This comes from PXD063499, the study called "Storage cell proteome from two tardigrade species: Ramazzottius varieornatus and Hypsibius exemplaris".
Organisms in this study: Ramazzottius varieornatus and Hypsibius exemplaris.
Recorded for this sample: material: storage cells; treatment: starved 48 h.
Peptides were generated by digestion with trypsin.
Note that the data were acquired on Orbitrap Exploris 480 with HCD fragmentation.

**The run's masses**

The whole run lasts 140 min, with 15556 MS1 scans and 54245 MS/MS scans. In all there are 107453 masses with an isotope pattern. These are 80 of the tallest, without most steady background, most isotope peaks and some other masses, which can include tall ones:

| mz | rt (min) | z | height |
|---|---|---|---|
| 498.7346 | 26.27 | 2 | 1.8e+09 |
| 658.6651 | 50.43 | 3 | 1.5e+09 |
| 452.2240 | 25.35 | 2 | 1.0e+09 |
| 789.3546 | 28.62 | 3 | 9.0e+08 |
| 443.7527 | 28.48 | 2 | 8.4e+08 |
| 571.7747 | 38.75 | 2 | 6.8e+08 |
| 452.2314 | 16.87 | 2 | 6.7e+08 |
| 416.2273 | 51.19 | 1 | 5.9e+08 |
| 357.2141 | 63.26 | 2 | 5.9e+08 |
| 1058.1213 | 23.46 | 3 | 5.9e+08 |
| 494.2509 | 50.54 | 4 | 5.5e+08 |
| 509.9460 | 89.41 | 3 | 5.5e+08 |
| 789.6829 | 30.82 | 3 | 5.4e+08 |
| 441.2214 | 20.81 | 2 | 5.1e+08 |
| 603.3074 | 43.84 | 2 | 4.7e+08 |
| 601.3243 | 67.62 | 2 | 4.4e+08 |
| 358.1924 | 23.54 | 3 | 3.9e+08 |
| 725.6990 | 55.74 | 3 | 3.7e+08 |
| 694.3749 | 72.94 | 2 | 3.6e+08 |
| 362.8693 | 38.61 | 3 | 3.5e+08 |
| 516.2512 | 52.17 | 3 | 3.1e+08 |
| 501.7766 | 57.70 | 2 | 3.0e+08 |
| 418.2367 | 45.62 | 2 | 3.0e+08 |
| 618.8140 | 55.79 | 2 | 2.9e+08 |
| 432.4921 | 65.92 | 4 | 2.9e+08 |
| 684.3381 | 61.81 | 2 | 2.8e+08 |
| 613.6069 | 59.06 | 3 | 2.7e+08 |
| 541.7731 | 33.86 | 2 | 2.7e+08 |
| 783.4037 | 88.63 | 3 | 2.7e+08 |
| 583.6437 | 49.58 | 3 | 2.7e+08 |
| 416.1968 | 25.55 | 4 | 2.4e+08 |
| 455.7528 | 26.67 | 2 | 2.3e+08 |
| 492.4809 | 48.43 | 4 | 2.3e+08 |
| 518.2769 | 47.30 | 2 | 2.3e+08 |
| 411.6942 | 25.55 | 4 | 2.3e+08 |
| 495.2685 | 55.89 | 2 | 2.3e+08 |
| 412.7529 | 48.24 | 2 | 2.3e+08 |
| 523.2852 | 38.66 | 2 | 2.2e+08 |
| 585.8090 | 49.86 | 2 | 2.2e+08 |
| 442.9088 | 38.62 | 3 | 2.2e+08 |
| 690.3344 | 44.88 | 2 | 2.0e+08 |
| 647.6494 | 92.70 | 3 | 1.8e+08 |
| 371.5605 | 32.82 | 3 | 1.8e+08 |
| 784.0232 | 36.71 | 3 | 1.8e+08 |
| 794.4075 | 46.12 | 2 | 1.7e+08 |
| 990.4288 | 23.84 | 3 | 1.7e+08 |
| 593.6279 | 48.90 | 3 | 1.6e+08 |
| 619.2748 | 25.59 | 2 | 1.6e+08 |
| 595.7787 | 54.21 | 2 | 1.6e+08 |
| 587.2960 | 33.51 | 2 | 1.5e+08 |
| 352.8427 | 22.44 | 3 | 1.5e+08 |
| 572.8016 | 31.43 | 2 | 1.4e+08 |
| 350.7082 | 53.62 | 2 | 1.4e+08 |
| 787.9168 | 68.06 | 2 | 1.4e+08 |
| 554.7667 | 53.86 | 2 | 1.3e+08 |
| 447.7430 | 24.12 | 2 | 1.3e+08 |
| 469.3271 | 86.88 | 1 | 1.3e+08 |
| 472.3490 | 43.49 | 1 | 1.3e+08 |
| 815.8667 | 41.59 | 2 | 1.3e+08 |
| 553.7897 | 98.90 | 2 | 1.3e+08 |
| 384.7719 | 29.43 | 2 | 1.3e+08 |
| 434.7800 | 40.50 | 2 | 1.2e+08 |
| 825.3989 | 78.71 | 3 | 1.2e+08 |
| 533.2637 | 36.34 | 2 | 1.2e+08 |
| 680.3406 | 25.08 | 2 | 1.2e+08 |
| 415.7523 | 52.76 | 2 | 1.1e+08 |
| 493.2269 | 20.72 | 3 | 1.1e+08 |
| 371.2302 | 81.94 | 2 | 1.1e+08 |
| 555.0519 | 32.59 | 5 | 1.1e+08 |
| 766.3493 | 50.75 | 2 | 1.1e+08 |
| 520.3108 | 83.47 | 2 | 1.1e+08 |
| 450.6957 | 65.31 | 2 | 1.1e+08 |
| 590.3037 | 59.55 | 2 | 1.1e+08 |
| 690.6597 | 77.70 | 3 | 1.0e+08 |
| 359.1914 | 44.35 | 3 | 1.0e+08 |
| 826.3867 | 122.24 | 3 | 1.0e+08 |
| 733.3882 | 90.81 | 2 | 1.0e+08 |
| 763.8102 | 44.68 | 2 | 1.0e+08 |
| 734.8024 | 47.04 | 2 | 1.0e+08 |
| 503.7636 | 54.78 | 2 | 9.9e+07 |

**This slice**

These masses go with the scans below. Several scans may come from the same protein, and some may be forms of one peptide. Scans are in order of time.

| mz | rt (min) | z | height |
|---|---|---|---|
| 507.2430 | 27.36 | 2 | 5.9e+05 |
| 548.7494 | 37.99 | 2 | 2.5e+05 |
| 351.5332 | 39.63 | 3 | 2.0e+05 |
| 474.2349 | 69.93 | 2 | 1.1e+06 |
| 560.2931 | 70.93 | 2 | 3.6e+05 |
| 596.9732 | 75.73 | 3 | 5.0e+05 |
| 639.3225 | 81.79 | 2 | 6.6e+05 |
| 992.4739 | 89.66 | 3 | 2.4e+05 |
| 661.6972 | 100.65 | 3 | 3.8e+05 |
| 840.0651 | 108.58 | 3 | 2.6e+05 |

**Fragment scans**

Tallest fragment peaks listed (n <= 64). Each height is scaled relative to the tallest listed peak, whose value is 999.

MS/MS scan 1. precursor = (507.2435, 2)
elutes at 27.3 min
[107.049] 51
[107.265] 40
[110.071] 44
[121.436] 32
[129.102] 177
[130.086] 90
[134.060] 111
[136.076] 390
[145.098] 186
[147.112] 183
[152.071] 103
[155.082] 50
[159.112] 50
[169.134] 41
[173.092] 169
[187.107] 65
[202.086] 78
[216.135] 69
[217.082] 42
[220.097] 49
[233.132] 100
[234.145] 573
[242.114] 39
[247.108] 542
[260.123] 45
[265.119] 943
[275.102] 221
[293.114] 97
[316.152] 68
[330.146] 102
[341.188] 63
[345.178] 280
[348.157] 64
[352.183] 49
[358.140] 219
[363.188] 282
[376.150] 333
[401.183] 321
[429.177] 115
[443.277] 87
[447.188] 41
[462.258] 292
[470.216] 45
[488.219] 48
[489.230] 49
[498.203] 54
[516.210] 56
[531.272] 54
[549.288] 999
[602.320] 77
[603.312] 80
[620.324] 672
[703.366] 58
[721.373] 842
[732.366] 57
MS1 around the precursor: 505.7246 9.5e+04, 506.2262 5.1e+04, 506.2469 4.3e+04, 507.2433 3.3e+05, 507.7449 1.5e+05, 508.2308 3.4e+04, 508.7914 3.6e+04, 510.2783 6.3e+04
Proposed peptides:
#1 EYTASVESK [99%]
Source protein: Prohibitin (RvY_15538-1, A0A1D1VV90)
Ions assigned: [(129.102, "y(1)-H2O"), (130.086, "y(1)-NH3"), (136.076, "imm(Y)"), (145.098, "internal TA-CO"), (147.112, "y(1)"), (155.082, "internal TA-H2O"), (159.112, "internal SV-CO"), (173.092, "internal TA"), (187.107, "internal SV"), (216.135, "y(2)-H2O"), (217.082, "internal ES"), (234.145, "y(2)"), (242.114, "internal TAS-H2O"), (260.123, "internal TAS"), (265.119, "a(2)"), (275.102, "b(2)-H2O"), (293.114, "b(2)"), (316.152, "internal SVE"), (345.178, "y(3)-H2O"), (352.183, "y(7)-H2O^2"), (363.188, "y(3)"), (376.150, "b(3)-H2O"), (447.188, "b(4)-H2O"), (462.258, "y(4)"), (531.272, "y(5)-H2O"), (549.288, "y(5)"), (602.320, "y(6)-H2O"), (620.324, "y(6)"), (703.366, "y(7)-H2O"), (721.373, "y(7)")]

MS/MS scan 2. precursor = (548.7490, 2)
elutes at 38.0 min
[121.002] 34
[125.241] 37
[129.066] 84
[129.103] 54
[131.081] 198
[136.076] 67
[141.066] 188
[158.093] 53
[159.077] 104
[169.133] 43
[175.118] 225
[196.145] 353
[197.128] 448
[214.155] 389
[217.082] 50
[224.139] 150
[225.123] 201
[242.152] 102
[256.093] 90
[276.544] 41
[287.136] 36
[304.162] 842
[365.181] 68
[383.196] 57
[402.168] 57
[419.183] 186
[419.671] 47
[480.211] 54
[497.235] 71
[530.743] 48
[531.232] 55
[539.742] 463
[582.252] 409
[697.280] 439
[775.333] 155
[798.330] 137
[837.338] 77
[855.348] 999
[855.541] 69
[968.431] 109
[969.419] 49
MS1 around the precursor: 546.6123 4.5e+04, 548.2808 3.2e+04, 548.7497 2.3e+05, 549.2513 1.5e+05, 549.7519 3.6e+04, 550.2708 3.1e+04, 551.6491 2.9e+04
Proposed peptides:
#1 QLGTDYDER [99%]
Source protein: Prohibitin (RvY_15538-1, A0A1D1VV90)
Ions assigned: [(131.081, "internal GT-CO"), (136.076, "imm(Y)"), (141.066, "internal GT-H2O"), (158.093, "y(1)-NH3"), (159.077, "internal GT"), (175.118, "y(1)"), (214.155, "a(2)"), (217.082, "internal TD"), (224.139, "b(2)-H2O"), (225.123, "b(2)-NH3"), (242.152, "b(2)"), (287.136, "y(2)-NH3"), (304.162, "y(2)"), (383.196, "b(4)-NH3"), (497.235, "b(5)-H2O"), (539.742, "parent-H2O^2"), (582.252, "y(4)"), (697.280, "y(5)"), (775.333, "b(7)-H2O"), (798.330, "y(6)"), (837.338, "y(7)-H2O"), (855.348, "y(7)"), (968.431, "y(8)")]

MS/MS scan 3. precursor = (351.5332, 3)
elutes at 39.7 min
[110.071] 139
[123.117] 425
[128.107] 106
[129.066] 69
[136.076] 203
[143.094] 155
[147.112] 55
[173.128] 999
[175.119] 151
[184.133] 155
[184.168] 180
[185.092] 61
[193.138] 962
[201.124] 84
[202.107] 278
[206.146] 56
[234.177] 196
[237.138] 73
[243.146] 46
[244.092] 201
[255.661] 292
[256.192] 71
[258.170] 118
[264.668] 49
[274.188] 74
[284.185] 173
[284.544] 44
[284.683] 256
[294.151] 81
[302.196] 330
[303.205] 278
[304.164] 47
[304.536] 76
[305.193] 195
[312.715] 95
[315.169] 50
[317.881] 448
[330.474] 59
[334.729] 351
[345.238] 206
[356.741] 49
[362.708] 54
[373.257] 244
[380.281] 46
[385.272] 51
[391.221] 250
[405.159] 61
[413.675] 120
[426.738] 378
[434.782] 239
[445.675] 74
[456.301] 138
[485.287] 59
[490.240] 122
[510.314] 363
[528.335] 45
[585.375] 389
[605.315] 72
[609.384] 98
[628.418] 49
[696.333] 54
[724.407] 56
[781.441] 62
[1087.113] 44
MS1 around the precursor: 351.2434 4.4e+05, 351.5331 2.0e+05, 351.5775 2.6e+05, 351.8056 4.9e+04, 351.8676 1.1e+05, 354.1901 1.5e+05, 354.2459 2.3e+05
Proposed peptides:
#1 SIAGDVHVVR [50%]
#2 SLAGDVHVVR [50%]
Source protein: Vacuolar protein sorting-associated protein 29 (RvY_02209-1, A0A1D1UMB7)
Ions assigned (first sequence): [(110.071, "imm(H)"), (173.128, "a(2)"), (175.119, "y(1)"), (201.124, "b(2)"), (244.092, "internal AGD"), (255.661, "y(4)^2"), (274.188, "y(2)"), (305.193, "y(5)^2"), (362.708, "y(6)^2"), (373.257, "y(3)"), (391.221, "y(7)^2"), (426.738, "y(8)^2"), (510.314, "y(4)"), (609.384, "y(5)"), (724.407, "y(6)"), (781.441, "y(7)")]

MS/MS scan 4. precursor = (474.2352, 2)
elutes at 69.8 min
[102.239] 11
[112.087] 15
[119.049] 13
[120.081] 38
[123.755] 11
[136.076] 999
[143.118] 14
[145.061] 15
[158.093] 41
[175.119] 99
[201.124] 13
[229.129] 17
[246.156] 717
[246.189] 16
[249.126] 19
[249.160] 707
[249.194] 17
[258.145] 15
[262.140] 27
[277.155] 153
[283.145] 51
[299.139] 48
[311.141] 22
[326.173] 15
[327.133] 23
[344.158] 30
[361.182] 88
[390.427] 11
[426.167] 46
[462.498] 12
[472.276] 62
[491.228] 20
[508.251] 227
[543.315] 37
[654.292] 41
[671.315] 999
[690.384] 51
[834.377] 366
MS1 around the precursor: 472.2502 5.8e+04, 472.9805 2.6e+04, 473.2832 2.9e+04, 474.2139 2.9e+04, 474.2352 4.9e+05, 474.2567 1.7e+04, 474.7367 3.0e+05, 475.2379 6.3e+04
Proposed peptides:
#1 LYYFDAR [99%]
Source protein: glutathione transferase (RvY_10056-1, A0A1D1VJA0)
Ions assigned: [(112.087, "imm(R-NH3)"), (120.081, "imm(F)"), (136.076, "imm(Y)"), (158.093, "y(1)-NH3"), (175.119, "y(1)"), (229.129, "y(2)-NH3"), (246.156, "y(2)"), (249.160, "a(2)"), (277.155, "b(2)"), (283.145, "internal YF-CO"), (299.139, "internal YY-CO"), (311.141, "internal YF"), (327.133, "internal YY"), (344.158, "y(3)-NH3"), (361.182, "y(3)"), (426.167, "internal YFD"), (491.228, "y(4)-NH3"), (508.251, "y(4)"), (654.292, "y(5)-NH3"), (671.315, "y(5)"), (834.377, "y(6)")]

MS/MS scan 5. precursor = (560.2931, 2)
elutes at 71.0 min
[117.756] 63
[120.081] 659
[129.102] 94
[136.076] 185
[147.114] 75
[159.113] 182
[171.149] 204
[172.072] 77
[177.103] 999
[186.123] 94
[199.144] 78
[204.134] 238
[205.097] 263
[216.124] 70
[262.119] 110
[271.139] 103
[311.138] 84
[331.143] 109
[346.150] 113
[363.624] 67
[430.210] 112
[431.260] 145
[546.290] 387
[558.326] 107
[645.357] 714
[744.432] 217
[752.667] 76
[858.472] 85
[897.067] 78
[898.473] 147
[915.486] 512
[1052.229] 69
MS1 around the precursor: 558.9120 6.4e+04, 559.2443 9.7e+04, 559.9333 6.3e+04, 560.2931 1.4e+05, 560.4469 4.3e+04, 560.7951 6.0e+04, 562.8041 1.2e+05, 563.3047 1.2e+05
Proposed peptides:
#1 GFGNVVDNLGK [99%]
Source protein: Minor histocompatibility antigen H13 (RvY_16762-1, A0A1D1W0B6)
Ions assigned: [(120.081, "imm(F)"), (129.102, "y(1)-H2O"), (147.114, "y(1)"), (171.149, "internal VV-CO"), (172.072, "internal GN"), (177.103, "a(2)"), (186.123, "y(2)-H2O"), (199.144, "internal VV"), (204.134, "y(2)"), (205.097, "b(2)"), (262.119, "b(3)"), (271.139, "internal GNV"), (431.260, "y(4)"), (546.290, "y(5)"), (645.357, "y(6)"), (744.432, "y(7)"), (858.472, "y(8)"), (898.473, "y(9)-NH3"), (915.486, "y(9)")]

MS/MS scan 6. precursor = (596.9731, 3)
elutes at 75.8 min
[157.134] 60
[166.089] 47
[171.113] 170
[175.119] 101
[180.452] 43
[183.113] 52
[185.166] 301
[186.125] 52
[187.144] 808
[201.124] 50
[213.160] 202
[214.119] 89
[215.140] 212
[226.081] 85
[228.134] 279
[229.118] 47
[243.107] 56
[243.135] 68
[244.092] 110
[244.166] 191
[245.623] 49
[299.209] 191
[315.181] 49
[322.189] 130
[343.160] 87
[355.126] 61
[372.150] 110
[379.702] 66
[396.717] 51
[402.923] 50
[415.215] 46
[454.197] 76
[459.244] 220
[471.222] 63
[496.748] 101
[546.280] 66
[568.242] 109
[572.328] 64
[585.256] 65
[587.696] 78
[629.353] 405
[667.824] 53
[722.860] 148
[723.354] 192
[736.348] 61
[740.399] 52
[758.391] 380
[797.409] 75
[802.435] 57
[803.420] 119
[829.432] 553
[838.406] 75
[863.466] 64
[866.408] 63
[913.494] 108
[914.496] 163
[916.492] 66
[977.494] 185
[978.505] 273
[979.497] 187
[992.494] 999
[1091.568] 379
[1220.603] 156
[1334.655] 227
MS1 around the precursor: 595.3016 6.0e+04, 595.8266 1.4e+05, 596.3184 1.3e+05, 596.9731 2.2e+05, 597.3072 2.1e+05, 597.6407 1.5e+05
Proposed peptides:
#1 IGGVQNEVYAEGLHFR [65%]
#2 LGGVQNEVYAEGLHFR [30%]
Source protein: Prohibitin (RvY_15538-1, A0A1D1VV90)
Ions assigned (first sequence): [(171.113, "b(2)"), (175.119, "y(1)"), (201.124, "internal EV-CO"), (214.119, "internal GGV"), (226.081, "internal NE-H2O"), (228.134, "b(3)"), (229.118, "internal EV"), (243.107, "internal QN"), (244.092, "internal NE"), (315.181, "y(5)^2"), (322.189, "y(2)"), (343.160, "internal NEV"), (372.150, "internal QNE"), (379.702, "y(6)^2"), (415.215, "y(7)^2"), (459.244, "y(3)"), (471.222, "internal VQNE"), (496.748, "y(8)^2"), (546.280, "y(9)^2"), (572.328, "y(4)"), (629.353, "y(5)"), (667.824, "y(11)^2"), (722.860, "y(12)-H2O^2"), (723.354, "y(12)-NH3^2"), (758.391, "y(6)"), (797.409, "b(8)"), (829.432, "y(7)"), (838.406, "y(15)^2"), (992.494, "y(8)"), (1091.568, "y(9)"), (1220.603, "y(10)"), (1334.655, "y(11)")]

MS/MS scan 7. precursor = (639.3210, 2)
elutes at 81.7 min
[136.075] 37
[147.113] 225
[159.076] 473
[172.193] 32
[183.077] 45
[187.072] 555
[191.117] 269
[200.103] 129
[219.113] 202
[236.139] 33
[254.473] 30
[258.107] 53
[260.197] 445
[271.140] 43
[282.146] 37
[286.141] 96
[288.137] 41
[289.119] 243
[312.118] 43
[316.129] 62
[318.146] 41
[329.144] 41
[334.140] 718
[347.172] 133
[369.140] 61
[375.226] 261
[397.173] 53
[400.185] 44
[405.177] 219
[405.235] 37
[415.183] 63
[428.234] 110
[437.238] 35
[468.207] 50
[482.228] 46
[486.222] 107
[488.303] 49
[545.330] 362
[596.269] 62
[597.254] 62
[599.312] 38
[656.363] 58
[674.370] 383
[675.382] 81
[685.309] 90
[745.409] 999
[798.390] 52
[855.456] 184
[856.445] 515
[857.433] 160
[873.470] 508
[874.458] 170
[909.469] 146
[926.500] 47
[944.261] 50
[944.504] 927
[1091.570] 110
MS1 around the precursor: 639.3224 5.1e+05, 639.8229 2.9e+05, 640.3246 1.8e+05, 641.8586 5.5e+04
Proposed peptides:
#1 DAFAQAEGLDIK [99%]
Source protein: Minor histocompatibility antigen H13 (RvY_16762-1, A0A1D1W0B6)
Ions assigned: [(147.113, "y(1)"), (159.076, "a(2)"), (187.072, "b(2)"), (191.117, "internal AF-CO"), (200.103, "internal AQ"), (219.113, "internal AF"), (258.107, "internal AEG"), (260.197, "y(2)"), (271.140, "internal AQA"), (286.141, "internal GLD"), (316.129, "b(3)-H2O"), (329.144, "internal QAE"), (334.140, "b(3)"), (347.172, "internal FAQ"), (375.226, "y(3)"), (400.185, "internal AQAE"), (405.177, "b(4)"), (415.183, "internal EGLD"), (428.234, "y(8)-H2O^2"), (437.238, "y(8)^2"), (488.303, "y(4)"), (545.330, "y(5)"), (656.363, "y(6)-H2O"), (674.370, "y(6)"), (745.409, "y(7)"), (855.456, "y(8)-H2O"), (856.445, "y(8)-NH3"), (873.470, "y(8)"), (926.500, "y(9)-H2O"), (944.504, "y(9)"), (1091.570, "y(10)")]

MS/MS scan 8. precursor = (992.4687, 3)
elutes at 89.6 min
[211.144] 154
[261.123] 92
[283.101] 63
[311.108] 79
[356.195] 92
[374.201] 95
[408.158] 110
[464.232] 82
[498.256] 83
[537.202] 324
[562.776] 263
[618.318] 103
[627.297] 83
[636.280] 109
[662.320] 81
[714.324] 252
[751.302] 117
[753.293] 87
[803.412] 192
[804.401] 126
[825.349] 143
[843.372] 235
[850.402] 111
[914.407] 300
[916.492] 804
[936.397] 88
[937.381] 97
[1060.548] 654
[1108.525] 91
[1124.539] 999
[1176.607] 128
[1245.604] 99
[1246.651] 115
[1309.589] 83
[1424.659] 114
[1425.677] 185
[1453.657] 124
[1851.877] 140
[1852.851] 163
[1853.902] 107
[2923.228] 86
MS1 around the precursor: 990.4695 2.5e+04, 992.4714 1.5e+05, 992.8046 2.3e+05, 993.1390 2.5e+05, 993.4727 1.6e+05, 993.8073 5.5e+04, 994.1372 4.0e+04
Proposed peptides:
#1 KGSTPFGQLPYM(+15.99)EVDGQPLAESYAM(+15.99)AR [99%]
Source protein: glutathione transferase (RvY_10056-1, A0A1D1VJA0)
Ions assigned: [(211.144, "internal LP"), (261.123, "internal PY"), (311.108, "internal YM(+15.99)"), (356.195, "b(4)-H2O"), (374.201, "b(4)"), (408.158, "internal PYM(+15.99)"), (464.232, "y(4)"), (498.256, "internal PLAES"), (537.202, "internal PYM(+15.99)E"), (562.776, "y(10)^2"), (618.318, "b(6)"), (627.297, "y(5)"), (662.320, "b(12)^2"), (714.324, "y(6)"), (751.302, "internal PYM(+15.99)EVD"), (803.412, "b(8)"), (825.349, "y(7)-H2O"), (843.372, "y(7)"), (850.402, "y(8)-CH4SO"), (914.407, "y(8)"), (916.492, "b(9)"), (1060.548, "y(10)-CH4SO"), (1124.539, "y(10)"), (1176.607, "b(11)"), (1424.659, "y(13)"), (1851.877, "b(17)")]

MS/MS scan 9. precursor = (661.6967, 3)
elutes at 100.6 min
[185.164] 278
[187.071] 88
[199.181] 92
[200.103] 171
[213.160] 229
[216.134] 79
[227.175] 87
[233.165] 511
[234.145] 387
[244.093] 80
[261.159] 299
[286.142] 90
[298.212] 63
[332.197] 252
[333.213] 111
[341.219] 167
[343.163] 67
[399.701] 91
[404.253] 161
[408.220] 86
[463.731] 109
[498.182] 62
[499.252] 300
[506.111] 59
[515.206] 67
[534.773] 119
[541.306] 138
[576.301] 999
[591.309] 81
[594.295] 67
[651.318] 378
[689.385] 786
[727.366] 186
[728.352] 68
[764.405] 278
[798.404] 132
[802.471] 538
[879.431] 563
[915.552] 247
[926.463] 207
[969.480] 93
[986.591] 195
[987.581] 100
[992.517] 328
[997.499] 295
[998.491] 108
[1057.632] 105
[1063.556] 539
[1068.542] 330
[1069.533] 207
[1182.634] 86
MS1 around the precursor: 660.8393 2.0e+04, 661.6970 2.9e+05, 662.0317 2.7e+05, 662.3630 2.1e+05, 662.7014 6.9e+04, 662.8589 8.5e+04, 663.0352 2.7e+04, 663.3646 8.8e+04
Proposed peptides:
#1 IVQAEGEAQAALLLGDAVSK [99%]
Source protein: Prohibitin (RvY_15538-1, A0A1D1VV90)
Ions assigned: [(185.164, "a(2)"), (187.071, "internal EG"), (199.181, "internal LL-CO"), (200.103, "internal QA"), (213.160, "b(2)"), (216.134, "y(2)-H2O"), (227.175, "internal LL"), (234.145, "y(2)"), (244.093, "internal GDA"), (286.142, "internal LGD"), (298.212, "internal ALL"), (333.213, "y(3)"), (341.219, "b(3)"), (343.163, "internal GDAV"), (404.253, "y(4)"), (541.306, "b(5)"), (576.301, "y(6)"), (689.385, "y(7)"), (727.366, "b(7)"), (798.404, "b(8)"), (802.471, "y(8)"), (915.552, "y(9)"), (926.463, "b(9)"), (986.591, "y(10)"), (997.499, "b(10)"), (1057.632, "y(11)"), (1068.542, "b(11)")]
Another precursor seems to contribute: FLALDLGGTNFR [z=2] - b(2) 261.159, b(3) 332.197, y(7) 764.405, y(8) 879.431, y(9) 992.517, y(10) 1063.556

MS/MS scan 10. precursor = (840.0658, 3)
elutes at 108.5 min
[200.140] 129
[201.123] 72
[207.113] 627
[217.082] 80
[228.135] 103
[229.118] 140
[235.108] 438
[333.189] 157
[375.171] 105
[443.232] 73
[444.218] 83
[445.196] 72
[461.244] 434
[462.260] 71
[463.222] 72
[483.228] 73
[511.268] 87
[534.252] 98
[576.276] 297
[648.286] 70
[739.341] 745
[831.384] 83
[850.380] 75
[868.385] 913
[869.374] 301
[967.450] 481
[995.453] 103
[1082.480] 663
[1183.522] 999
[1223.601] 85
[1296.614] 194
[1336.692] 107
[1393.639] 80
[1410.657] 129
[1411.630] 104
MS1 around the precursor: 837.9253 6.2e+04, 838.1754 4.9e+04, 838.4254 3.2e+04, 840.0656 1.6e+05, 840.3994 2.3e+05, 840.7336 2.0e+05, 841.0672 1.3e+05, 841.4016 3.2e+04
Proposed peptides:
#1 AYLDANSLM(+15.99)LNITDVEYDQGTR [99%]
Source protein: Prohibitin (RvY_15538-1, A0A1D1VV90)
Ions assigned: [(200.140, "internal LN-CO"), (201.123, "internal SL"), (207.113, "a(2)"), (217.082, "internal TD"), (228.135, "internal LN"), (229.118, "internal LD"), (235.108, "b(2)"), (333.189, "y(3)"), (375.171, "internal M(+15.99)LN"), (443.232, "y(4)-H2O"), (444.218, "y(4)-NH3"), (445.196, "internal TDVE"), (461.244, "y(4)"), (463.222, "b(4)"), (534.252, "b(5)"), (576.276, "y(5)"), (739.341, "y(6)"), (831.384, "b(8)-NH3"), (850.380, "y(7)-H2O"), (868.385, "y(7)"), (967.450, "y(8)"), (995.453, "b(9)"), (1082.480, "y(9)"), (1183.522, "y(10)"), (1296.614, "y(11)"), (1393.639, "y(12)-NH3"), (1410.657, "y(12)")]

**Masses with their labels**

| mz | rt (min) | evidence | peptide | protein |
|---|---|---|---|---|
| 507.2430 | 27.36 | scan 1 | EYTASVESK | Prohibitin (A0A1D1VV90) |
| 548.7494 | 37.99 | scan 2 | QLGTDYDER | Prohibitin (A0A1D1VV90) |
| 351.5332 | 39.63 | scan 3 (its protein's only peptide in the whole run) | SIAGDVHVVR (I or L uncertain) | Vacuolar protein sorting-associated protein 29 (A0A1D1UMB7) (rests on one peptide) |
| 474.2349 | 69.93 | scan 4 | LYYFDAR | glutathione transferase (A0A1D1VJA0) |
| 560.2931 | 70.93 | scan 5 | GFGNVVDNLGK | Minor histocompatibility antigen H13 (A0A1D1W0B6) |
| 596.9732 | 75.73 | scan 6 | IGGVQNEVYAEGLHFR (I or L uncertain) | Prohibitin (A0A1D1VV90) |
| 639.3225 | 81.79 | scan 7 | DAFAQAEGLDIK | Minor histocompatibility antigen H13 (A0A1D1W0B6) |
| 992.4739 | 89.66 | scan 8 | KGSTPFGQLPYM(+15.99)EVDGQPLAESYAM(+15.99)AR | glutathione transferase (A0A1D1VJA0) |
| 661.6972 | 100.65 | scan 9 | IVQAEGEAQAALLLGDAVSK | Prohibitin (A0A1D1VV90) |
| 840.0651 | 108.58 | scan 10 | AYLDANSLM(+15.99)LNITDVEYDQGTR | Prohibitin (A0A1D1VV90) |

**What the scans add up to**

- Scans 1, 2, 6, 9 and 10: 5 peptides of Prohibitin (RvY_15538-1, A0A1D1VV90). These scans cover residues 57-72, 124-132, 193-201, 226-245 and 272-293 of its 300 residues.
- Scans 4 and 8: 2 peptides of glutathione transferase (RvY_10056-1, A0A1D1VJA0). These scans cover residues 20-26 and 57-83 of its 219 residues.
- Scans 5 and 7: 2 peptides of Minor histocompatibility antigen H13 (RvY_16762-1, A0A1D1W0B6). These scans cover residues 11-21 and 25-36 of its 417 residues.